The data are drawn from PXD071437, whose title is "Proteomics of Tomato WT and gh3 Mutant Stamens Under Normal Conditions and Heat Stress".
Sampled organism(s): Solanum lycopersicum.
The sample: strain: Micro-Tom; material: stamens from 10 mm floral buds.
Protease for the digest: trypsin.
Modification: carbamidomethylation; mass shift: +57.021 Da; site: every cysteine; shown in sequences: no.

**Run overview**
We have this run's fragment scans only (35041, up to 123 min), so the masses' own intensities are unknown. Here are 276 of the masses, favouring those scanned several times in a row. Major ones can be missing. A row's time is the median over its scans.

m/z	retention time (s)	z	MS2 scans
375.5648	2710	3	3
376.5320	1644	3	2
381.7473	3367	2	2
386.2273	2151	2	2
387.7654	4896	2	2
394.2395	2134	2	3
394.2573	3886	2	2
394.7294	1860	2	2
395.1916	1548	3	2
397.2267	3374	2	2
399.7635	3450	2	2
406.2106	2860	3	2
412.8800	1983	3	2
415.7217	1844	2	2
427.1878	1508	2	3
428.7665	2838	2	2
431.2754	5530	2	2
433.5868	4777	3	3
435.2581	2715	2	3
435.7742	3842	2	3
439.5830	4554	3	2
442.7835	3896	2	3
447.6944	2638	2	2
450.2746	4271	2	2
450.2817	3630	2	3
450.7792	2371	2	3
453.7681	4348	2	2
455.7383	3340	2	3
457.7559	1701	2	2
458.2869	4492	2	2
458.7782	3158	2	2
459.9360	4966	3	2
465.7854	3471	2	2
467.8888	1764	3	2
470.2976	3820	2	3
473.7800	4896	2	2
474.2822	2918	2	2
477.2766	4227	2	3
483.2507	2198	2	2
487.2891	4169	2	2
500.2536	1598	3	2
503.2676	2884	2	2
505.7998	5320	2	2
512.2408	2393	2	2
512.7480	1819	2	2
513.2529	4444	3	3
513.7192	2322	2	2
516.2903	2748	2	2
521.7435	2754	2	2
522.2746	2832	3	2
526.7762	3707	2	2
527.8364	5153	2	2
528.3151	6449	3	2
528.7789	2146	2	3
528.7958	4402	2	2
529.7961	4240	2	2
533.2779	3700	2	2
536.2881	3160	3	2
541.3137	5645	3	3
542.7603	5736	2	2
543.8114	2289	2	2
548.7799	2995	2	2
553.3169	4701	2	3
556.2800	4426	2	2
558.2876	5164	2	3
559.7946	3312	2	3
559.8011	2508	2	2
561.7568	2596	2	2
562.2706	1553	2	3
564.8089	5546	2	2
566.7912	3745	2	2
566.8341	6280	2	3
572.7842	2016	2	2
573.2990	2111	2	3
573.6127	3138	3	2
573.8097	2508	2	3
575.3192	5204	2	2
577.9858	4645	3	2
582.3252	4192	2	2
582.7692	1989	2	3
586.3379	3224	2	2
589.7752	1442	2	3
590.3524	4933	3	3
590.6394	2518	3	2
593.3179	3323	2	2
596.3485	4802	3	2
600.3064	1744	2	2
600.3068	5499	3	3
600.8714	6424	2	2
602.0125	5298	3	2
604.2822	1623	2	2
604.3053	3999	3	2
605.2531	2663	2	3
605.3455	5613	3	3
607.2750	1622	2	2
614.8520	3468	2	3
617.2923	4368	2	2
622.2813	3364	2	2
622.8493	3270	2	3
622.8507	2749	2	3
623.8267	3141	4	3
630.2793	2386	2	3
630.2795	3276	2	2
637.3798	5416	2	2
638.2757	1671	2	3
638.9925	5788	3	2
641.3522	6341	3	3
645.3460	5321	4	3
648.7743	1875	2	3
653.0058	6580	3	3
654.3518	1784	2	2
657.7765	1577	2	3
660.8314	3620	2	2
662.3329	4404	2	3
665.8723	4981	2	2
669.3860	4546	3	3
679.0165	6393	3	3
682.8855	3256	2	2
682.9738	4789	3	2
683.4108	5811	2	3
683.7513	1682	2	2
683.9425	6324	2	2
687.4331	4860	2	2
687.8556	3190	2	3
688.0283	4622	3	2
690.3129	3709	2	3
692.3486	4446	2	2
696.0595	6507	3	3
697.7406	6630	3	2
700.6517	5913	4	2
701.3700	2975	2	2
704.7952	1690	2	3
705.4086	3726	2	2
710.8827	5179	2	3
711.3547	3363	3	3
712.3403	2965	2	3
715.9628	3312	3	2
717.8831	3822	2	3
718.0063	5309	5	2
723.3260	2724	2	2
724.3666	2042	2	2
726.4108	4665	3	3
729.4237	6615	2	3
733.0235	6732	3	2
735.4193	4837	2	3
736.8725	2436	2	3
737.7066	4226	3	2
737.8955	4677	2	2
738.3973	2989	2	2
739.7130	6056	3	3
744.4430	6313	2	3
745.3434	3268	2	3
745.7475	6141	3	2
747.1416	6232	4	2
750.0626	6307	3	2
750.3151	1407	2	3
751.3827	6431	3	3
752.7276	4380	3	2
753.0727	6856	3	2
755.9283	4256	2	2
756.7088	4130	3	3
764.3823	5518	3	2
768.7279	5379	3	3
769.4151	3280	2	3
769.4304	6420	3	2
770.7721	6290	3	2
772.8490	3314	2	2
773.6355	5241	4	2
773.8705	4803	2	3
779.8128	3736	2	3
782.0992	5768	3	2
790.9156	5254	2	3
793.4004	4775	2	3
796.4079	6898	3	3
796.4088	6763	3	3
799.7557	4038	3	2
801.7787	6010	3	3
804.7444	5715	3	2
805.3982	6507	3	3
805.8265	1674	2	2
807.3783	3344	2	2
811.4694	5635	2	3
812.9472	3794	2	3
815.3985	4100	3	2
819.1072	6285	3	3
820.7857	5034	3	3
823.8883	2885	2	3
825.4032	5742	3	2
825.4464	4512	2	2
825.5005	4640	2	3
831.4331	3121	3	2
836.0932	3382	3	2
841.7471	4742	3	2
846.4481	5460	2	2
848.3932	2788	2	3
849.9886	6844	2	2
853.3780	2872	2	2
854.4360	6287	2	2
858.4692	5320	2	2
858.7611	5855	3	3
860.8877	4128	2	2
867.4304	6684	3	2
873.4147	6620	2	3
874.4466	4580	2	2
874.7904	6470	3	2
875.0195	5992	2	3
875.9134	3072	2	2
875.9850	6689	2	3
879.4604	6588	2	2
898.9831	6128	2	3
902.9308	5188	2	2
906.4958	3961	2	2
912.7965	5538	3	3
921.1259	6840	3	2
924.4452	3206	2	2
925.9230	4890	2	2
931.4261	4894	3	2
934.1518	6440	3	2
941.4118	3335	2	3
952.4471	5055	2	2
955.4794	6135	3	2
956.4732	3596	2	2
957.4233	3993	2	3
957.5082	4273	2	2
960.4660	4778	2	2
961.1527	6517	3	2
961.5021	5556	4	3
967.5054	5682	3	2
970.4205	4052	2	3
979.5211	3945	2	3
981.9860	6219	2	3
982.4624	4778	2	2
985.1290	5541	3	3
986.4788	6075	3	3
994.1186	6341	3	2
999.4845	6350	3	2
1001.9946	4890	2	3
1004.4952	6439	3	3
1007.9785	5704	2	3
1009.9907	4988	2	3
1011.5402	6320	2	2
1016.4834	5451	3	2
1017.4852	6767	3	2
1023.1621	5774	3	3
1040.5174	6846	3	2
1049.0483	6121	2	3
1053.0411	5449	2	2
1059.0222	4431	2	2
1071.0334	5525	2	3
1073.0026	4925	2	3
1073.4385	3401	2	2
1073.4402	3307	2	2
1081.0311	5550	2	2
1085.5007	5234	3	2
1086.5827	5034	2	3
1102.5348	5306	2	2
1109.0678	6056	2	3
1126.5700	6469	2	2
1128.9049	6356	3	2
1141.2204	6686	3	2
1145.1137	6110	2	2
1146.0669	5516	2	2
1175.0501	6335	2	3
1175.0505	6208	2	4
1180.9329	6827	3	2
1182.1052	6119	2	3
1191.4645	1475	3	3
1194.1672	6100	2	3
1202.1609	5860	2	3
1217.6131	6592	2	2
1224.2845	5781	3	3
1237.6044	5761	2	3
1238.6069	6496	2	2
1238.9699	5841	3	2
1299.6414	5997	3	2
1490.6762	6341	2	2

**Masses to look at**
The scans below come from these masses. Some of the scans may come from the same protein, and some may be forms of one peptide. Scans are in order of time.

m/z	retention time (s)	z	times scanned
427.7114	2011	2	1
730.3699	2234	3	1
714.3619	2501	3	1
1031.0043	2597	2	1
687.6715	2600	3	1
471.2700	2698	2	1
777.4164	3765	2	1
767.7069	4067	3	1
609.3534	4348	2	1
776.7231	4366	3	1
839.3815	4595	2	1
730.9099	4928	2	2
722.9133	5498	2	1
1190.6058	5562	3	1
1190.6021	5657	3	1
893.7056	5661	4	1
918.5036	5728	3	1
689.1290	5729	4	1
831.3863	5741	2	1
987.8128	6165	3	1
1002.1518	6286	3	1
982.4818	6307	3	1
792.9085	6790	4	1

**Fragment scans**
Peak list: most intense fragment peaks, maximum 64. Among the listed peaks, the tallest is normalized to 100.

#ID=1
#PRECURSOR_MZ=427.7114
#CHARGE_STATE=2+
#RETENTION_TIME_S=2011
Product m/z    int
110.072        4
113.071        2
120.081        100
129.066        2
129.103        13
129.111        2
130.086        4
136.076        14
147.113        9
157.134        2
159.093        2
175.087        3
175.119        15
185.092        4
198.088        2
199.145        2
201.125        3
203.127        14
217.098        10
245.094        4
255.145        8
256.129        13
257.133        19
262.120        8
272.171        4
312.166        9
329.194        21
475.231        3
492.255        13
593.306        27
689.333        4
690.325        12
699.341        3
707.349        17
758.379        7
Peptide: FNTYGPR
Estimated probability: 99%
From: UDP-glucuronate decarboxylase (LOC101263507, A0A3Q7FZG5)
Peaks accounted for:
- 120.081: imm. F
- 593.306: y5+
- 329.194: y3+
- 707.349: y6+
- 175.119: y1+
- 136.076: imm. Y
- 492.255: y4+
- 690.325: y6-NH3+
- 312.166: y3-NH3+
- 255.145: y2-NH3+
- 262.120: b2+
- 245.094: b2-NH3+
- 689.333: y6-H2O+
- 272.171: y2+
- 475.231: y4-NH3+

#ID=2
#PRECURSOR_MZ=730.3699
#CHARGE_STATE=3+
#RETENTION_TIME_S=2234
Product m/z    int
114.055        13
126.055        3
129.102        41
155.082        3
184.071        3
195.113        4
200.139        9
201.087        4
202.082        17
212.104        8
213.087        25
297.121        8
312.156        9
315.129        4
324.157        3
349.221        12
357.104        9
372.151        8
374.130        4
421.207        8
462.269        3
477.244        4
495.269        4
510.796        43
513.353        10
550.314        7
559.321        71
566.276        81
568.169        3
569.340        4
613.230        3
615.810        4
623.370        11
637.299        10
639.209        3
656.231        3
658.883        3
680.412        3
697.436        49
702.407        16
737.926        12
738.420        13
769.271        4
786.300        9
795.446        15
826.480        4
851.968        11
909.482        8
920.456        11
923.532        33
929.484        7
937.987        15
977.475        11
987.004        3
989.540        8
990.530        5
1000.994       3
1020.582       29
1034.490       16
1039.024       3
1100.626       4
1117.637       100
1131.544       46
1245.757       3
Peptide: [Acetyl]-ASNGDNNASAKPPPEPSPLRK
Estimated probability: 99%
From: UDP-glucuronate decarboxylase (LOC101263507, A0A3Q7FZG5)
Peaks accounted for:
- 1117.637: y10+
- 559.321: y10++
- 697.436: y6+
- 510.796: y9++
- 129.102: y1-H2O+
- 923.532: y8+
- 1020.582: y9+
- 202.082: SN internal
- 702.407: y13++
- 937.987: y18++
- 114.055: b1+
- 349.221: y6++
- 737.926: y14++
- 851.968: y16++
- 623.370: y11++
- 513.353: y4+
- 786.300: b8+
- 200.139: y3-NH3++
- 421.207: PPPE internal
- 909.482: y17++
- 372.151: b4+
- 297.121: b3-H2O+
- 550.314: y10-H2O++
- 929.484: y18-NH3++
- 826.480: y7+
- 769.271: b8-NH3+
- 201.087: b2+
- 195.113: PP internal
- 374.130: SNGD internal
- 1100.626: y10-NH3+
- 315.129: b3+
- 324.157: PPE internal
- 462.269: y8++
- 680.412: y6-NH3+
- 658.883: y12++
- 184.071: SN-H2O internal

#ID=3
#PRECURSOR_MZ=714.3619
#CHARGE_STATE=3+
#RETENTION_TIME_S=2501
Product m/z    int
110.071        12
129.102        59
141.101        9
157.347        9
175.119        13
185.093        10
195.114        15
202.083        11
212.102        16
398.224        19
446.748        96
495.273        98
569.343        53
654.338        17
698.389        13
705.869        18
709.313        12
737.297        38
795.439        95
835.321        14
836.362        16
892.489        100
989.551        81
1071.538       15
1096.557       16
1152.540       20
Peptide: [Acetyl]-ASNGNNHVSTKPPPEPSPLR
Estimated probability: 90%
From: a variant or close relative of UDP-glucuronate decarboxylase (LOC101263507, A0A3Q7FZG5)
Peaks accounted for:
- 892.489: y8+
- 495.273: y9++
- 446.748: y8++
- 795.439: y7+
- 989.551: y9+
- 569.343: y5+
- 737.297: b7+
- 1152.540: b11+
- 398.224: y7++
- 836.362: b8+
- 195.114: PP internal
- 698.389: y6+
- 175.119: y1+
- 110.071: imm. H
- 202.083: SN internal
- 185.093: PS internal

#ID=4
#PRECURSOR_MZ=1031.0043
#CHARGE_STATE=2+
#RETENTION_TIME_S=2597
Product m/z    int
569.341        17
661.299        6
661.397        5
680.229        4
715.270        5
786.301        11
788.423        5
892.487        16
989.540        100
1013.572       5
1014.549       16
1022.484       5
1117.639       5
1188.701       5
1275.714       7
Relative to scan 2, the neutral mass is about 128.09 Da lighter. The peaks in common include scan 2's b8+. Moved by the same mass: that scan's y6+ to 569.341 (y5+ here), y9+ to 892.487 (y8+ here), y10+ to 989.540 (y9+ here).
Peptide: [Acetyl]-ASNGDNNASAKPPPEPSPLR
Estimated probability: 90%
From: UDP-glucuronate decarboxylase (LOC101263507, A0A3Q7FZG5)
Peaks accounted for:
- 989.540: y9+
- 569.341: y5+
- 892.487: y8+
- 786.301: b8+
- 1275.714: y12+
- 715.270: b7+
- 1022.484: precursor-NH3++
- 1117.639: y10+

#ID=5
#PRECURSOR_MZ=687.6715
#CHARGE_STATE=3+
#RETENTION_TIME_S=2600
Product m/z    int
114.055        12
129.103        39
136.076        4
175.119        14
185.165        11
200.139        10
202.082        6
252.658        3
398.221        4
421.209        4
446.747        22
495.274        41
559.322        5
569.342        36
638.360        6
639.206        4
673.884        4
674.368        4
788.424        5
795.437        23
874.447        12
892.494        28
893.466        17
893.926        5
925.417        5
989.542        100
Same neutral mass as scan 4, in a different charge state and at about the same time. Shared peaks include scan 4's y5+, y8+ and y9+.
Peptide: [Acetyl]-ASNGDNNASAKPPPEPSPLR
Estimated probability: 90%
From: UDP-glucuronate decarboxylase (LOC101263507, A0A3Q7FZG5)
Peaks accounted for:
- 989.542: y9+
- 495.274: y9++
- 569.342: y5+
- 892.494: y8+
- 795.437: y7+
- 446.747: y8++
- 175.119: y1+
- 114.055: b1+
- 200.139: AK internal
- 202.082: SN internal
- 638.360: y12++
- 559.322: y10++
- 421.209: PPPE internal
- 398.221: y7++

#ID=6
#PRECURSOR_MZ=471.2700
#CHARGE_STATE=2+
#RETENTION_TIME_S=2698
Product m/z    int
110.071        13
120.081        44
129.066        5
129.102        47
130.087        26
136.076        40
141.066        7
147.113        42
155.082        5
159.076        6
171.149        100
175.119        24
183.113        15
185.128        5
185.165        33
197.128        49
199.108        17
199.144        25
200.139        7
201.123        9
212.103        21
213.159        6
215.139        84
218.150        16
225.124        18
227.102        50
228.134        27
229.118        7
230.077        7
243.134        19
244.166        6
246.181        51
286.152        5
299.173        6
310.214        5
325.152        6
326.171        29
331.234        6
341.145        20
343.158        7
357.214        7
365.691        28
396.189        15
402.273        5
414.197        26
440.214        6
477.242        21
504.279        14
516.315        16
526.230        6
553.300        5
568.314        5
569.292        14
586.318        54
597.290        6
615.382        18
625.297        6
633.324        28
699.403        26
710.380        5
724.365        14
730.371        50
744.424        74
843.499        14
Peptide: ELINPEVK
Estimated probability: 75%
From: a variant or close relative of UDP-glucuronate decarboxylase (LOC101263507, A0A3Q7FZG5), if the peptide is right
Peaks accounted for:
- 215.139: a2+
- 586.318: y5+
- 246.181: y2+
- 129.102: y1-H2O+
- 147.113: y1+
- 326.171: PEV internal
- 130.087: y1-NH3+
- 699.403: y6+
- 341.145: NPE internal
- 243.134: b2+
- 225.124: b2-H2O+
- 569.292: y5-NH3+
- 357.214: y3-H2O+
- 440.214: NPEV internal
- 568.314: y5-H2O+
Probably co-isolated: VVEVNALAK (2+, m/z 471.78): b2+ 199.144, y2+ 218.150, y3+ 331.234, y4+ 402.273, y5+ 516.315, y6+ 615.382, y7+ 744.424

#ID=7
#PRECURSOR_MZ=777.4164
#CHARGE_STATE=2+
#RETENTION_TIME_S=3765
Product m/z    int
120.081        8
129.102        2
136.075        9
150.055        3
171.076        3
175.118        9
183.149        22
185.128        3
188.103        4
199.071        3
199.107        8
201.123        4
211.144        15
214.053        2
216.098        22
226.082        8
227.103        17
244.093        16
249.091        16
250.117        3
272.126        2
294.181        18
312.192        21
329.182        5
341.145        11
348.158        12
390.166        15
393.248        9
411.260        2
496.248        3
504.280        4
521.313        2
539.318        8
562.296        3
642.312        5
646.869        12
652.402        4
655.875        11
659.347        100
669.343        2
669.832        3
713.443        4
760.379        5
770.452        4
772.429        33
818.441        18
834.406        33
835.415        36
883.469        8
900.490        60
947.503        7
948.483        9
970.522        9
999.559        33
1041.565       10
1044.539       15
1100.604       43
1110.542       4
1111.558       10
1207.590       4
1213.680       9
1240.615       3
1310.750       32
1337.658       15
Peptide: NEPLTVQLPGTQTR
Estimated probability: 99%
From: UDP-glucuronate decarboxylase (LOC101263507, A0A3Q7FZG5)
Peaks accounted for:
- 659.347: y6+
- 900.490: y8+
- 1100.604: y10+
- 772.429: y7+
- 999.559: y9+
- 1310.750: y12+
- 216.098: a2+
- 183.149: PL-CO internal
- 312.192: PLT internal
- 294.181: PLT-H2O internal
- 227.103: EP internal
- 244.093: b2+
- 211.144: PL internal
- 646.869: y12-H2O++
- 341.145: b3+
- 655.875: y12++
- 1213.680: y11+
- 175.118: y1+
- 226.082: b2-H2O+
- 539.318: PLTVQ internal
- 883.469: y8-NH3+
- 199.107: EP-CO internal
- 329.182: TVQ internal
- 652.402: PLTVQL internal
- 201.123: TV internal
- 562.296: y5+
- 411.260: PLTV internal

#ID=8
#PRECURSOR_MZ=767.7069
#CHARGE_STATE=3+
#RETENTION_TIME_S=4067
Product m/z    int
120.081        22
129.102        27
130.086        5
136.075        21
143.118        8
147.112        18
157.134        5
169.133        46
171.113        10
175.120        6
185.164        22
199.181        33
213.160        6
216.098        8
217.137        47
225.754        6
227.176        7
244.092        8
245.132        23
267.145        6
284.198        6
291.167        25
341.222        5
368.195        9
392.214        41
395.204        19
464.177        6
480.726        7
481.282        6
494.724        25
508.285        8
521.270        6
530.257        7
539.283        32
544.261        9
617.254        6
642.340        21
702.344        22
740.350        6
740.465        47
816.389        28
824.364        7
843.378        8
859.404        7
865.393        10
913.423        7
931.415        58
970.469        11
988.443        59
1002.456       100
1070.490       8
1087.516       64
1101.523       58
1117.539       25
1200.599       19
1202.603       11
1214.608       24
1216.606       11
Peptide: LMENEKNEVIVADNYFTGSK
Estimated probability: 99%
From: a variant or close relative of UDP-glucuronate decarboxylase (LOC101263507, A0A3Q7FZG5)
Peaks accounted for:
- 1002.456: y9+
- 1087.516: b9+
- 988.443: b8+
- 931.415: y8+
- 1101.523: y10+
- 217.137: a2+
- 392.214: y4+
- 539.283: y5+
- 816.389: y7+
- 129.102: y1-H2O+
- 291.167: y3+
- 494.724: b8++
- 1214.608: y11+
- 245.132: b2+
- 702.344: y6+
- 120.081: imm. F
- 185.164: VI-CO internal
- 136.075: imm. Y
- 1200.599: b10+
- 147.112: y1+
- 171.113: VA internal
- 544.261: b9++
- 143.118: VA-CO internal
- 1070.490: b9-NH3+
- 216.098: EN-CO internal
- 244.092: EN internal
- 859.404: b7+
- 213.160: VI internal
- 464.177: ADNY internal
- 617.254: b5+
- 521.270: y5-H2O+
- 284.198: IVA internal
- 130.086: y1-NH3+

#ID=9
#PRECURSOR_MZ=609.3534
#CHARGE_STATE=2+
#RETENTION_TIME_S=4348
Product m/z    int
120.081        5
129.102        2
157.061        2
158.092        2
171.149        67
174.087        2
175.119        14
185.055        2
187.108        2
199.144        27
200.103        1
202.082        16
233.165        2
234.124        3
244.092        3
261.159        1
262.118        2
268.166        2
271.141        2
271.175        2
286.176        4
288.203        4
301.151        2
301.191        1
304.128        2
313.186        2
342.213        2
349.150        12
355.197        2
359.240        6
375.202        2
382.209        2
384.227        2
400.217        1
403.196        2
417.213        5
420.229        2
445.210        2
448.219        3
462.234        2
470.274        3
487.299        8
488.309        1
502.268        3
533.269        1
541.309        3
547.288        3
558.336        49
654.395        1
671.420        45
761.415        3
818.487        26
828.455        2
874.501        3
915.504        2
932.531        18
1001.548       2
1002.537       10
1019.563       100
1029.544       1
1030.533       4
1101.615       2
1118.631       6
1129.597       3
Peptide: VVSNFIAQAIR
Estimated probability: 99%
From: UDP-glucuronate decarboxylase (LOC101263507, A0A3Q7FZG5)
Peaks accounted for:
- 1019.563: y9+
- 171.149: a2+
- 558.336: y5+
- 671.420: y6+
- 199.144: b2+
- 818.487: y7+
- 932.531: y8+
- 202.082: SN internal
- 175.119: y1+
- 349.150: SNF internal
- 1002.537: y9-NH3+
- 487.299: y4+
- 359.240: y3+
- 1118.631: y10+
- 120.081: imm. F
- 288.203: y2+
- 286.176: b3+
- 448.219: VSNF internal
- 234.124: NF-CO internal
- 547.288: b5+
- 470.274: y4-NH3+
- 541.309: y5-NH3+
- 271.141: AQA internal
- 187.108: VS internal
- 233.165: FI-CO internal
- 301.151: VSN internal
- 915.504: y8-NH3+
- 268.166: b3-H2O+
- 1001.548: y9-H2O+
- 462.234: SNFI internal
- 174.087: SN-CO internal
- 384.227: IAQA internal
- 262.118: NF internal
- 313.186: IAQ internal
- 342.213: y3-NH3+
- 382.209: b4-H2O+
- 158.092: y1-NH3+
- 271.175: y2-NH3+
- 1101.615: y10-NH3+
- 375.202: NFI internal
- 654.395: y6-NH3+
- 261.159: FI internal
- 400.217: b4+
- 200.103: AQ internal

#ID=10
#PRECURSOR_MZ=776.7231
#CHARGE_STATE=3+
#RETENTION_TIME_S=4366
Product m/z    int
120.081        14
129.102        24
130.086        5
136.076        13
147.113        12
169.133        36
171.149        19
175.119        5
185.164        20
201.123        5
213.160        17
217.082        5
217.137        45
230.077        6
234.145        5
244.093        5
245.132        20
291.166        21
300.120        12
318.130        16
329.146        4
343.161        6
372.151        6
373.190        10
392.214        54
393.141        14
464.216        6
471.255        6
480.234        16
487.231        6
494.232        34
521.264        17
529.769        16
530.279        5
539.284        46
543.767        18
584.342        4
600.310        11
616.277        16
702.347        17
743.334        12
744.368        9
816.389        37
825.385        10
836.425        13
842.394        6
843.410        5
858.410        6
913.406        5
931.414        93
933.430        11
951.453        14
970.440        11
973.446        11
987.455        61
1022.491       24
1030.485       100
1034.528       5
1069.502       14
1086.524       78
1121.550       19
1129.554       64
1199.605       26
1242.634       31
Peptide: LMQNEKNEVIVVDNYFTGSK
Estimated probability: 99%
From: UDP-glucuronate decarboxylase (LOC101263507, A0A3Q7FZG5)
Peaks accounted for:
- 1030.485: y9+
- 931.414: y8+
- 1086.524: b9+
- 1129.554: y10+
- 987.455: b8+
- 392.214: y4+
- 539.284: y5+
- 217.137: a2+
- 816.389: y7+
- 494.232: b8++
- 1242.634: y11+
- 1199.605: b10+
- 129.102: y1-H2O+
- 291.166: y3+
- 185.164: VI-CO internal
- 245.132: b2+
- 543.767: b9++
- 702.347: y6+
- 213.160: VI internal
- 616.277: b5+
- 120.081: imm. F
- 1069.502: b9-NH3+
- 393.141: DNY internal
- 136.076: imm. Y
- 147.113: y1+
- 970.440: b8-NH3+
- 600.310: b10++
- 373.190: b3+
- 744.368: b6+
- 487.231: b4+
- 372.151: QNE internal
- 471.255: KNEV internal
- 858.410: b7+
- 343.161: y6-NH3++
- 230.077: DN internal
- 234.145: y2+
- 130.086: y1-NH3+
- 244.093: NE internal
- 913.406: y8-H2O+
- 329.146: VDN internal

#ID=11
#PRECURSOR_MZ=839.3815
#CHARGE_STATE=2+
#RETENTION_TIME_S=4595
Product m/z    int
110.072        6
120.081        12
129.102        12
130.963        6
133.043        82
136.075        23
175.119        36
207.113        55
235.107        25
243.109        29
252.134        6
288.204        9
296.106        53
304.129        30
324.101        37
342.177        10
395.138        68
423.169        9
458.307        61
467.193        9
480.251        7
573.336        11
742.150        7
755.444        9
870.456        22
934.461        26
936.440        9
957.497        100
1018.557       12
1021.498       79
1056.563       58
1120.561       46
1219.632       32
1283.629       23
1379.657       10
Peptide: SFCYVSDM[Oxidation]VDGLIR
Estimated probability: 99%
From: UDP-glucuronate decarboxylase (LOC101263507, A0A3Q7FZG5)
Peaks accounted for:
- 957.497: y9-CH4SO+
- 133.043: imm. C(cam)
- 1021.498: y9+
- 395.138: b3+
- 458.307: y4+
- 1056.563: y10-CH4SO+
- 207.113: a2+
- 296.106: CY-CO internal
- 1120.561: y10+
- 324.101: CY internal
- 175.119: y1+
- 1219.632: y11-CH4SO+
- 934.461: y8+
- 235.107: b2+
- 1283.629: y11+
- 136.075: imm. Y
- 120.081: imm. F
- 573.336: y5+
- 1379.657: y12-CH4SO+
- 423.169: CYV internal
- 288.204: y2+
- 755.444: y7-CH4SO+

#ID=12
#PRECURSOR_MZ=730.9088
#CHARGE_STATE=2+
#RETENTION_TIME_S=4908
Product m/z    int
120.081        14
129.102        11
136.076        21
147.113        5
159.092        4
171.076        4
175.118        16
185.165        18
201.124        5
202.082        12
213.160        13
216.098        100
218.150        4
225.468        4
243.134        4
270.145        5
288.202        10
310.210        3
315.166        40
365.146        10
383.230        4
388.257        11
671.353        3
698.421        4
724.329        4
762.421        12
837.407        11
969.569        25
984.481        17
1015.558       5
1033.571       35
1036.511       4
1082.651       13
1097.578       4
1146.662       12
Peptide: TNVIGTLNM[Oxidation]LGLAK
Estimated probability: 99%
From: UDP-glucuronate decarboxylase (LOC101263507, A0A3Q7FZG5)
Peaks accounted for:
- 216.098: b2+
- 315.166: b3+
- 1033.571: y10+
- 969.569: y10-CH4SO+
- 185.165: VI-CO internal
- 213.160: VI internal
- 1082.651: y11-CH4SO+
- 1146.662: y11+
- 762.421: y7+
- 129.102: y1-H2O+
- 388.257: y4+
- 147.113: y1+
- 1015.558: y10-H2O+
- 201.124: y2-NH3+
- 218.150: y2+
- 698.421: y7-CH4SO+

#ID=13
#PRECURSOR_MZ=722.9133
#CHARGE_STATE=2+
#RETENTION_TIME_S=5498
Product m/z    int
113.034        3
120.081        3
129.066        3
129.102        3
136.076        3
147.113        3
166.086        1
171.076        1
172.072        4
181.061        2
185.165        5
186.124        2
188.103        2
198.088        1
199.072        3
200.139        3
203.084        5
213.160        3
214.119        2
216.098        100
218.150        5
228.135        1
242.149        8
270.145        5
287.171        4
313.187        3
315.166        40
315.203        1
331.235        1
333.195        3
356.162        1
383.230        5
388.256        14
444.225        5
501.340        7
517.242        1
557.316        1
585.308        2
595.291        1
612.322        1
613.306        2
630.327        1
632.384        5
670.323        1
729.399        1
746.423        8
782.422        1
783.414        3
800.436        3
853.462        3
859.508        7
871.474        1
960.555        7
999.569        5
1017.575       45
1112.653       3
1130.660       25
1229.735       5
Against scan 12, the neutral mass is about 15.99 Da lighter. The peaks in common include scan 12's b2+, b3+, y1+, y2+ and y4+. Shifted by that mass: that scan's y7+ to 746.423, y10+ to 1017.575, y11+ to 1130.660.
Peptide: TNVIGTLNMLGLAK
Estimated probability: 99%
From: UDP-glucuronate decarboxylase (LOC101263507, A0A3Q7FZG5)
Peaks accounted for:
- 216.098: b2+
- 1017.575: y10+
- 315.166: b3+
- 1130.660: y11+
- 388.256: y4+
- 242.149: GLA internal
- 746.423: y7+
- 960.555: y9+
- 501.340: y5+
- 859.508: y8+
- 185.165: VI-CO internal
- 218.150: y2+
- 999.569: y10-H2O+
- 1229.735: y12+
- 632.384: y6+
- 287.171: a3+
- 147.113: y1+
- 129.102: y1-H2O+
- 1112.653: y11-H2O+
- 213.160: VI internal
- 199.072: b2-NH3+
- 200.139: y2-H2O+
- 186.124: NV-CO internal
- 214.119: NV internal
- 188.103: a2+
- 228.135: LN internal
- 557.316: y11-NH3++
- 198.088: b2-H2O+
- 331.235: y3+
- 729.399: y7-NH3+

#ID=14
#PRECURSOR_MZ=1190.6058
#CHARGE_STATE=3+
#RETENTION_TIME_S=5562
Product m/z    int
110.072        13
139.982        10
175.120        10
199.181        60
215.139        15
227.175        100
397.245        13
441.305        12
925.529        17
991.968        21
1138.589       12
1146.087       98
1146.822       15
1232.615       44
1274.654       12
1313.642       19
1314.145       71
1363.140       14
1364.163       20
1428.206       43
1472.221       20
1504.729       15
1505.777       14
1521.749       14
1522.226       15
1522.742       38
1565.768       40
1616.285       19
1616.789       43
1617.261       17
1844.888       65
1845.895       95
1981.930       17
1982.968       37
Peptide: ILLTSTSEVYGDPLIHPQDESYWGNVNPIGVR
Estimated probability: 90%
From: UDP-glucuronate decarboxylase (LOC101263507, A0A3Q7FZG5)
Peaks accounted for:
- 227.175: b2+
- 1146.087: y20++
- 1314.145: b23-H2O++
- 199.181: a2+
- 1313.642: y23++
- 925.529: y9+
- 1521.749: y27++
- 110.072: imm. H
- 1274.654: y11+
- 441.305: b4+
- 175.120: y1+

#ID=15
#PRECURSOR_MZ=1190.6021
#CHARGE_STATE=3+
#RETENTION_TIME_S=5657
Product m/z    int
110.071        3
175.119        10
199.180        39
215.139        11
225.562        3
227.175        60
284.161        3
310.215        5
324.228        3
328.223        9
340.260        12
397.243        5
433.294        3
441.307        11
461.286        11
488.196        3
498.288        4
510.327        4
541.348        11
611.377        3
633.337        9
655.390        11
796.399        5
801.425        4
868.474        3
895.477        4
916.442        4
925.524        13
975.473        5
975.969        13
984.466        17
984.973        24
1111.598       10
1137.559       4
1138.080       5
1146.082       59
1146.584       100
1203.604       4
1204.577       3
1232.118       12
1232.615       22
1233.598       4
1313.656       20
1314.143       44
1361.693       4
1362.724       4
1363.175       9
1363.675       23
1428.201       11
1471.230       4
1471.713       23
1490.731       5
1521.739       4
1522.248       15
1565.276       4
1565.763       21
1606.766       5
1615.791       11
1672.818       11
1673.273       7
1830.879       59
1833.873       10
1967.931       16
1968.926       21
Same precursor as scan 14, but 2 min later. The peaks in common include that scan's b2+, b4+, y1+, y9+, y20++, y23++ and y27++.
Peptide: ILLTSTSEVYGDPLIHPQDESYWGNVNPIGVR
Estimated probability: 99%
From: UDP-glucuronate decarboxylase (LOC101263507, A0A3Q7FZG5)
Peaks accounted for:
- 1146.584: b11-H2O+
- 227.175: b2+
- 1830.879: y16+
- 1146.082: y20++
- 1314.143: b23-H2O++
- 199.180: a2+
- 984.973: y17++ iso1
- 1363.675: y24++ iso1
- 1232.615: y22++ iso1
- 1968.926: y17+ iso1
- 1313.656: y23++
- 984.466: y17++
- 1967.931: y17+
- 975.969: y17-NH3++
- 925.524: y9+
- 1232.118: y22++
- 340.260: b3+
- 1615.791: y29++
- 215.139: LT internal
- 461.286: PLIH internal
- 655.390: y6+
- 541.348: y5+
- 441.307: b4+
- 1111.598: y10+
- 175.119: y1+
- 1363.175: y24++
- 328.223: LLT internal
- 975.473: y17-H2O++
- 1490.731: y13+
- 1606.766: y29-H2O++
- 310.215: LLT-H2O internal
- 1565.276: y28++
- 1203.604: y21++
- 1361.693: y12+
- 510.327: b5-H2O+
- 1137.559: y20-NH3++
- 1471.230: y26++
- 1521.739: y27++
- 110.071: imm. H
- 324.228: PLI internal
- 611.377: b6-H2O+

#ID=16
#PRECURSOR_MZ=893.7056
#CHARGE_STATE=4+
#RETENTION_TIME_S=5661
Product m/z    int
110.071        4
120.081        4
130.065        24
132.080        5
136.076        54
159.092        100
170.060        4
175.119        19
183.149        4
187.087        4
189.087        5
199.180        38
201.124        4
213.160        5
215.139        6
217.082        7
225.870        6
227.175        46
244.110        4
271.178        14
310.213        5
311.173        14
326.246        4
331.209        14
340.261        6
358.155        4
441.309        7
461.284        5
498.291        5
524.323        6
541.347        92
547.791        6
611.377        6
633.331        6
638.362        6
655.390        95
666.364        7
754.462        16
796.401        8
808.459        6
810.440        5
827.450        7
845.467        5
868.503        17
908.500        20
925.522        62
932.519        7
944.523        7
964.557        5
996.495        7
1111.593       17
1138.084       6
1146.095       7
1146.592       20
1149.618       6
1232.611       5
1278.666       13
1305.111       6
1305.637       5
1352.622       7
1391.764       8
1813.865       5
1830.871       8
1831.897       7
Peptide: ILLTSTSEVYGDPLIHPQDESYWGNVNPIGVR via the M+2 peak
Estimated probability: 90%
From: UDP-glucuronate decarboxylase (LOC101263507, A0A3Q7FZG5)
Peaks accounted for:
- 159.092: imm. W
- 655.390: y6+
- 541.347: y5+
- 925.522: y9+
- 136.076: imm. Y
- 227.175: b2+
- 199.180: a2+
- 1146.592: b11-H2O+
- 908.500: y9-NH3+
- 175.119: y1+
- 1111.593: y10+
- 868.503: y8+
- 754.462: y7+
- 311.173: VNP internal
- 331.209: y3+
- 271.178: y5++
- 1830.871: y16+
- 217.082: SE internal
- 1146.095: y20++
- 944.523: b9+
- 441.309: b4+
- 827.450: b8-H2O+
- 1305.111: y23-NH3++
- 638.362: y6-NH3+
- 340.261: b3+
- 547.791: y10-NH3++
- 215.139: LT internal
- 524.323: y5-NH3+
- 611.377: b6-H2O+
- 845.467: b8+
- 1813.865: y16-NH3+
- 461.284: PLIH internal
- 189.087: TS internal
- 244.110: WG internal
- 110.071: imm. H

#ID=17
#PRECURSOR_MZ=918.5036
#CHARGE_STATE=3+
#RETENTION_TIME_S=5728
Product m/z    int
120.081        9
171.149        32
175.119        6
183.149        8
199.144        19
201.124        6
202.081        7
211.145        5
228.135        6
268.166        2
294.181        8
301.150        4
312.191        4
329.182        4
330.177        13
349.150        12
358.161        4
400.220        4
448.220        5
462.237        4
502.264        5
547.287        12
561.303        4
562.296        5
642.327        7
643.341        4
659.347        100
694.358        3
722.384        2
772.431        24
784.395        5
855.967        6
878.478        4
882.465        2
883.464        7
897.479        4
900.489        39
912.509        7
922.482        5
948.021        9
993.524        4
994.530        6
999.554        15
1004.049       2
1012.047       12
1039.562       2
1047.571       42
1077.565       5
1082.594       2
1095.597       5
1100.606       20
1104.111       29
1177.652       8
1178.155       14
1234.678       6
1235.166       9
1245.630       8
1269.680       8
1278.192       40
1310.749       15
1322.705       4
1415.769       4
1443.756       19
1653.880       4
Relative to scan 9, this peptide measures about 1535.80 Da heavier. Shared peaks include scan 9's b2+, b4+, b5+ and y1+.
Peptide: VVSNFIAQAIRDEPLTVQLPGTQTR
Estimated probability: 99%
From: UDP-glucuronate decarboxylase (LOC101263507, A0A3Q7FZG5) (or a close relative)
Peaks accounted for:
- 659.347: y6+
- 1047.571: y19++
- 1278.192: y23++
- 900.489: y8+
- 171.149: a2+
- 1104.111: y20++
- 772.431: y7+
- 1100.606: y10+
- 1443.756: b13+
- 199.144: b2+
- 999.554: y9+
- 1310.749: y12+
- 1178.155: y21++ iso1
- 330.177: y6++
- 349.150: SNF internal
- 547.287: b5+
- 1012.047: y18++
- 120.081: imm. F
- 948.021: y17++
- 1177.652: y21++
- 294.181: PLT-H2O internal
- 1269.680: y23-NH3++
- 183.149: PL-CO internal
- 642.327: y6-NH3+
- 202.081: SN internal
- 883.464: y8-NH3+
- 912.509: y16++
- 175.119: y1+
- 228.135: VQ internal
- 855.967: y15++
- 201.124: TV internal
- 1234.678: y22++
- 211.145: PL internal
- 448.220: VSNF internal
- 562.296: y5+
- 1095.597: y20-NH3++
- 462.237: SNFI internal
- 1415.769: a13+
- 1653.880: b15+
- 312.191: PLT internal
- 329.182: TVQ internal
- 301.150: VSN internal
- 400.220: b4+
- 643.341: b6-NH3+
- 268.166: b3-H2O+
- 1082.594: y10-H2O+
- 722.384: b13++
- 1039.562: b19-NH3++

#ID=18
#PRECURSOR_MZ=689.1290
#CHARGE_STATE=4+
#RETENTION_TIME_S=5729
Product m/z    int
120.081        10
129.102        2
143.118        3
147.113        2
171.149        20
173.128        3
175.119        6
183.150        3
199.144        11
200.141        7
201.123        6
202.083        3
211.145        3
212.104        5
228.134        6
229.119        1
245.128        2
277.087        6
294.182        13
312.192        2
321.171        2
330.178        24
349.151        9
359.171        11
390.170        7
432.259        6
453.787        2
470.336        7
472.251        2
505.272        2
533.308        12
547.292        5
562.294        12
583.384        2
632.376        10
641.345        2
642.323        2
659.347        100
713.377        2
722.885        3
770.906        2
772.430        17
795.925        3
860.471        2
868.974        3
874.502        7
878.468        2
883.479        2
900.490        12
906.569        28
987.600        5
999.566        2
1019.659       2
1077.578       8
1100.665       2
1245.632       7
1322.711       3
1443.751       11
Same neutral mass as scan 17, in a different charge state and at about the same time. Shared peaks include scan 17's b13+, y1+, y5+, y6+, y6++, y7+, y8+ and y9+.
Peptide: VVSNFIAQAIRDEPLTVQLPGTQTR
Estimated probability: 90%
From: UDP-glucuronate decarboxylase (LOC101263507, A0A3Q7FZG5) (or a close relative)
Peaks accounted for:
- 659.347: y6+
- 330.178: y6++
- 171.149: a2+
- 772.430: y7+
- 294.182: PLT-H2O internal
- 562.294: y5+
- 900.490: y8+
- 199.144: b2+
- 1443.751: b13+
- 120.081: imm. F
- 349.151: SNF internal
- 200.141: VQ-CO internal
- 228.134: VQ internal
- 175.119: y1+
- 201.123: TV internal
- 547.292: b5+
- 202.083: SN internal
- 173.128: TV-CO internal
- 868.974: b16-H2O++
- 211.145: PL internal
- 183.150: PL-CO internal
- 642.323: y6-NH3+
- 312.192: PLT internal
- 321.171: y6-H2O++
- 770.906: b14++
- 999.566: y9+
- 713.377: b13-H2O++
- 505.272: y4+
- 641.345: y6-H2O+

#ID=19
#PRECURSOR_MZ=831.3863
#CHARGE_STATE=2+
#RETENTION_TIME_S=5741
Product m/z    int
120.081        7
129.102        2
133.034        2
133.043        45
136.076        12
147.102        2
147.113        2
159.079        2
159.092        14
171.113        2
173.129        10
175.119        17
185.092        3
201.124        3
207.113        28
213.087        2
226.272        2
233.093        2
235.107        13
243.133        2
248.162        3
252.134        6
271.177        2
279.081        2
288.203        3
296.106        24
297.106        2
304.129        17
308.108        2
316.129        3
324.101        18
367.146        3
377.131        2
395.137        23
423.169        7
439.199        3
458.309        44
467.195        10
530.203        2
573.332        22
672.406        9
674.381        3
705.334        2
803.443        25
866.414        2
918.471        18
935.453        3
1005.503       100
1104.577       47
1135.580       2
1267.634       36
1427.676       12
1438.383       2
Compared with scan 11, the neutral mass is about 15.99 Da lighter. Recurring here: scan 11's b2+, b3+, y1+, y2+, y4+ and y5+. Moved by the same mass: that scan's y8+ to 918.471, y9+ to 1005.503, y10+ to 1104.577, y11+ to 1267.634.
Peptide: SFCYVSDMVDGLIR
Estimated probability: 99%
From: UDP-glucuronate decarboxylase (LOC101263507, A0A3Q7FZG5)
Peaks accounted for:
- 1005.503: y9+
- 1104.577: y10+
- 133.043: imm. C(cam)
- 458.309: y4+
- 1267.634: y11+
- 207.113: a2+
- 803.443: y7+
- 296.106: CY-CO internal
- 395.137: b3+
- 573.332: y5+
- 918.471: y8+
- 324.101: CY internal
- 175.119: y1+
- 235.107: b2+
- 136.076: imm. Y
- 1427.676: y12+
- 672.406: y6+
- 423.169: CYV internal
- 120.081: imm. F
- 288.203: y2+
- 367.146: a3+
- 705.334: y12-H2O++
- 271.177: y2-NH3+
- 171.113: GL internal
- 377.131: b3-H2O+
- 308.108: FC internal

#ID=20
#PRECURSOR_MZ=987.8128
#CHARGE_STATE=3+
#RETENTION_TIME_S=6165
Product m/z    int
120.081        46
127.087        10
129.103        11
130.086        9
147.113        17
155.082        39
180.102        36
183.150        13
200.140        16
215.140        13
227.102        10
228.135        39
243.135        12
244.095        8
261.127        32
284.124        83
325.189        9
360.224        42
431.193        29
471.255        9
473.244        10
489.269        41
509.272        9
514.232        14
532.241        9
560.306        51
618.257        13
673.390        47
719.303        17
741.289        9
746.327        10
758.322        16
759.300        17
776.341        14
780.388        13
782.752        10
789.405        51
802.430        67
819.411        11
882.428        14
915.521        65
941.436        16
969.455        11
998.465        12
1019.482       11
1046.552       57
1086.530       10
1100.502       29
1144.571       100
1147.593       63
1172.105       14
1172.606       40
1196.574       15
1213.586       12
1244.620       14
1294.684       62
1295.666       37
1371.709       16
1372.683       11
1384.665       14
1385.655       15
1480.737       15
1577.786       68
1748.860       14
Peptide: LM[Oxidation]AGDNTGPINIGNPGEFTMLELAENVK
Estimated probability: 99%
From: a variant or close relative of UDP-glucuronate decarboxylase (LOC101263507, A0A3Q7FZG5)
Peaks accounted for:
- 284.124: PGE internal
- 1577.786: y14+
- 802.430: y7+
- 915.521: y8+
- 1147.593: y10+
- 1294.684: y11+
- 1046.552: y9+
- 560.306: y5+
- 789.405: y14++
- 673.390: y6+
- 120.081: imm. F
- 360.224: y3+
- 489.269: y4+
- 1172.606: y22++
- 155.082: GP internal
- 228.135: IN internal
- 261.127: b2+
- 1100.502: b11+
- 431.193: PGEF internal
- 147.113: y1+
- 719.303: b7+
- 759.300: b8-NH3+
- 200.140: IN-CO internal
- 758.322: b8-H2O+
- 1196.574: b12-NH3+
- 1480.737: y13+
- 1748.860: y16+
- 1384.665: b14+
- 215.140: LE-CO internal
- 780.388: y14-H2O++
- 618.257: b6+
- 1213.586: b12+
- 243.135: LE internal
- 129.103: y1-H2O+
- 127.087: GP-CO internal
- 130.086: y1-NH3+
- 471.255: y4-H2O+
- 325.189: b4-CH4SO+
- 532.241: PGEFT internal
- 244.095: EN internal

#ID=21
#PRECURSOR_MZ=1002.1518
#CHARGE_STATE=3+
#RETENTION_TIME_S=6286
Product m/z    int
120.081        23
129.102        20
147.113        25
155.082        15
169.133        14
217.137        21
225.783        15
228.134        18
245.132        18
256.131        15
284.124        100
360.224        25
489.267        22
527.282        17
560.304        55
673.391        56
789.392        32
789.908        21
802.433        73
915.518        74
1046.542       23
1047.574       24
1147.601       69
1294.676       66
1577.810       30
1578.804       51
Peptide: LMEGDNTGPINIGNPGEFTMLELAENVK via the M+1 peak
Estimated probability: 70%
Not ruled out: LMEGDN[Deamidated]TGPINIGNPGEFTMLELAENVK (5%); LMEGDNTGPIN[Deamidated]IGNPGEFTMLELAENVK (5%); LMEGDNTGPINIGN[Deamidated]PGEFTMLELAENVK (5%)
Deamidation and a 13C precursor both add about 1 Da.
From: UDP-glucuronate decarboxylase (LOC101263507, A0A3Q7FZG5)
Peaks accounted for, assuming the first:
- 284.124: PGE internal
- 915.518: y8+
- 802.433: y7+
- 1147.601: y10+
- 1294.676: y11+
- 673.391: y6+
- 560.304: y5+
- 1578.804: y14+ iso1
- 789.392: y14++
- 1577.810: y14+
- 360.224: y3+
- 147.113: y1+
- 120.081: imm. F
- 1046.542: y9+
- 489.267: y4+
- 217.137: a2+
- 129.102: y1-H2O+
- 228.134: IN internal
- 245.132: b2+
- 155.082: GP internal
- 256.131: TGP internal

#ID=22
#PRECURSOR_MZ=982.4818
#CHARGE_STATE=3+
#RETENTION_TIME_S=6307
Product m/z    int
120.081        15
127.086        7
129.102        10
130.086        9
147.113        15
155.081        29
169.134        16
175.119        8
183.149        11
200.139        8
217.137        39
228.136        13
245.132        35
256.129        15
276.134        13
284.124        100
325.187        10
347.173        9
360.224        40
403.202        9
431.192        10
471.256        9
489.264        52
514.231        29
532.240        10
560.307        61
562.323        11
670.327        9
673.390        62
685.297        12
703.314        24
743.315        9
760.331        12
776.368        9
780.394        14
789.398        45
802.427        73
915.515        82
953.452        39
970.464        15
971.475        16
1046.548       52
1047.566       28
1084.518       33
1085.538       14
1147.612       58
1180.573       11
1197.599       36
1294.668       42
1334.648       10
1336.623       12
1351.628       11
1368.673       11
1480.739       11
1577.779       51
Compared with scan 20, this peptide measures about 15.99 Da lighter. The peaks in common include that scan's y7+, y8+, y9+, y10+, y11+, y13+, y14+ and y14++. Moved by the same mass: scan 20's b2+ to 245.132, b7+ to 703.314, b11+ to 1084.518, b12+ to 1197.599, b14+ to 1368.673.
Peptide: LMAGDNTGPINIGNPGEFTMLELAENVK
Estimated probability: 99%
From: a variant or close relative of UDP-glucuronate decarboxylase (LOC101263507, A0A3Q7FZG5)
Peaks accounted for:
- 284.124: PGE internal
- 915.515: y8+
- 802.427: y7+
- 673.390: y6+
- 560.307: y5+
- 1147.612: y10+
- 1046.548: y9+
- 489.264: y4+
- 1577.779: y14+
- 789.398: y14++
- 1294.668: y11+
- 360.224: y3+
- 953.452: b10-NH3+
- 217.137: a2+
- 1197.599: b12+
- 245.132: b2+
- 1084.518: b11+
- 155.081: GP internal
- 703.314: b7+
- 971.475: b10+ iso1
- 970.464: b10+
- 120.081: imm. F
- 256.129: TGP internal
- 147.113: y1+
- 780.394: y14-H2O++
- 228.136: IN internal
- 685.297: b7-H2O+
- 760.331: b8+
- 1480.739: y13+
- 1351.628: b14-NH3+
- 1368.673: b14+
- 1180.573: b12-NH3+
- 532.240: PGEFT internal
- 129.102: y1-H2O+
- 325.187: PIN internal
- 431.192: PGEF internal
- 743.315: b8-NH3+
- 130.086: y1-NH3+
- 471.256: y4-H2O+
- 200.139: IN-CO internal
- 127.086: GP-CO internal

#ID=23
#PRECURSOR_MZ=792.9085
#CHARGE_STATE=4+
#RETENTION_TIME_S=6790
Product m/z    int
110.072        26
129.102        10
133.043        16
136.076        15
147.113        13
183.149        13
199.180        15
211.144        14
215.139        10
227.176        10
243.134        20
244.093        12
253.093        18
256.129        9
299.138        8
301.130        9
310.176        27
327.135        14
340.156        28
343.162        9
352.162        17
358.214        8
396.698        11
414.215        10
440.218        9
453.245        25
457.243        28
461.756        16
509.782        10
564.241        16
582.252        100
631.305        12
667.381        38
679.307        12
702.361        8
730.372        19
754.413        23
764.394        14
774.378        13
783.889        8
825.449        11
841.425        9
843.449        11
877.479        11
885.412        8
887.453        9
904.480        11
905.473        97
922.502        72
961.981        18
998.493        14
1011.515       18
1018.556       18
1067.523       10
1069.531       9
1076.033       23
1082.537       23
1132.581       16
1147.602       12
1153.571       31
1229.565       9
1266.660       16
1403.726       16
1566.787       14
Peptide: HDVTEPLLIEVDQIYHLACPASPIFYK
Estimated probability: 99%
From: UDP-glucuronate decarboxylase (LOC101263507, A0A3Q7FZG5)
Peaks accounted for:
- 582.252: b5+
- 905.473: b8+
- 922.502: y8+
- 667.381: y5+
- 1153.571: y10+
- 340.156: b6++
- 457.243: y3+
- 310.176: y2+
- 110.072: imm. H
- 453.245: b8++
- 1082.537: y9+
- 754.413: y6+
- 1076.033: y18++
- 243.134: IE internal
- 253.093: b2+
- 1011.515: y17++
- 1018.556: b9+
- 961.981: y16++
- 352.162: b3+
- 1266.660: y11+
- 133.043: imm. C(cam)
- 564.241: b5-H2O+
- 1132.581: y19++
- 1403.726: y12+
- 461.756: y8++
- 136.076: imm. Y
- 199.180: LL-CO internal
- 211.144: PL internal
- 1566.787: y13+
- 147.113: y1+
- 774.378: b7-H2O+
- 183.149: PL-CO internal
- 244.093: DQ internal
- 1147.602: b10+
- 679.307: b6+
- 877.479: a8+
- 825.449: y7+
- 396.698: b7++
- 215.139: IE-CO internal
- 227.176: LL internal
- 1067.523: y18-NH3++
- 129.102: y1-H2O+
- 509.782: b9++
- 414.215: IYH internal
- 440.218: y3-NH3+
- 256.129: PAS internal
- 301.130: YH internal
- 343.162: VDQ internal
- 702.361: y12++
- 358.214: PIF internal
- 783.889: y13++

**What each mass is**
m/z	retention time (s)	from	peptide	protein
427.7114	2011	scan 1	FNTYGPR	UDP-glucuronate decarboxylase (A0A3Q7FZG5)
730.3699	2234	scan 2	[Acetyl]-ASNGDNNASAKPPPEPSPLRK	UDP-glucuronate decarboxylase (A0A3Q7FZG5)
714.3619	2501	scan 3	[Acetyl]-ASNGNNHVSTKPPPEPSPLR	a variant or close relative of UDP-glucuronate decarboxylase (A0A3Q7FZG5)
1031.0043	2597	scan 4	[Acetyl]-ASNGDNNASAKPPPEPSPLR	UDP-glucuronate decarboxylase (A0A3Q7FZG5)
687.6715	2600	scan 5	[Acetyl]-ASNGDNNASAKPPPEPSPLR	UDP-glucuronate decarboxylase (A0A3Q7FZG5)
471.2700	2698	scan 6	ELINPEVK (uncertain)	a variant or close relative of UDP-glucuronate decarboxylase (A0A3Q7FZG5), if the peptide is right
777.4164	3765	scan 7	NEPLTVQLPGTQTR	UDP-glucuronate decarboxylase (A0A3Q7FZG5)
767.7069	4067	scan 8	LMENEKNEVIVADNYFTGSK	a variant or close relative of UDP-glucuronate decarboxylase (A0A3Q7FZG5)
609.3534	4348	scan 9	VVSNFIAQAIR	UDP-glucuronate decarboxylase (A0A3Q7FZG5)
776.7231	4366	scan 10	LMQNEKNEVIVVDNYFTGSK	UDP-glucuronate decarboxylase (A0A3Q7FZG5)
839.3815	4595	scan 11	SFCYVSDM[Oxidation]VDGLIR	UDP-glucuronate decarboxylase (A0A3Q7FZG5)
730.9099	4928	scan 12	TNVIGTLNM[Oxidation]LGLAK	UDP-glucuronate decarboxylase (A0A3Q7FZG5)
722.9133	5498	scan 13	TNVIGTLNMLGLAK	UDP-glucuronate decarboxylase (A0A3Q7FZG5)
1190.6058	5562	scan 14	ILLTSTSEVYGDPLIHPQDESYWGNVNPIGVR	UDP-glucuronate decarboxylase (A0A3Q7FZG5)
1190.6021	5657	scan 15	ILLTSTSEVYGDPLIHPQDESYWGNVNPIGVR	UDP-glucuronate decarboxylase (A0A3Q7FZG5)
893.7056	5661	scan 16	ILLTSTSEVYGDPLIHPQDESYWGNVNPIGVR via the M+2 peak	UDP-glucuronate decarboxylase (A0A3Q7FZG5)
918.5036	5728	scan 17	VVSNFIAQAIRDEPLTVQLPGTQTR	UDP-glucuronate decarboxylase (A0A3Q7FZG5) (or a close relative)
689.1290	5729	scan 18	VVSNFIAQAIRDEPLTVQLPGTQTR	UDP-glucuronate decarboxylase (A0A3Q7FZG5) (or a close relative)
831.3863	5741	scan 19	SFCYVSDMVDGLIR	UDP-glucuronate decarboxylase (A0A3Q7FZG5)
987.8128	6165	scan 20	LM[Oxidation]AGDNTGPINIGNPGEFTMLELAENVK	a variant or close relative of UDP-glucuronate decarboxylase (A0A3Q7FZG5)
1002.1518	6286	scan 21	LMEGDNTGPINIGNPGEFTMLELAENVK via the M+1 peak (uncertain)	UDP-glucuronate decarboxylase (A0A3Q7FZG5)
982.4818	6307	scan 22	LMAGDNTGPINIGNPGEFTMLELAENVK	a variant or close relative of UDP-glucuronate decarboxylase (A0A3Q7FZG5)
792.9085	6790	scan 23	HDVTEPLLIEVDQIYHLACPASPIFYK	UDP-glucuronate decarboxylase (A0A3Q7FZG5)

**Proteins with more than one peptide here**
- Scans 1, 2, 3, 4, 5, 7, 8, 9, 10, 11, 12, 13, 14, 15, 16, 17, 18, 19, 20, 21, 22 and 23: 15 peptides of UDP-glucuronate decarboxylase (LOC101263507, A0A3Q7FZG5) or of its close relatives. Scan 6 may belong here too.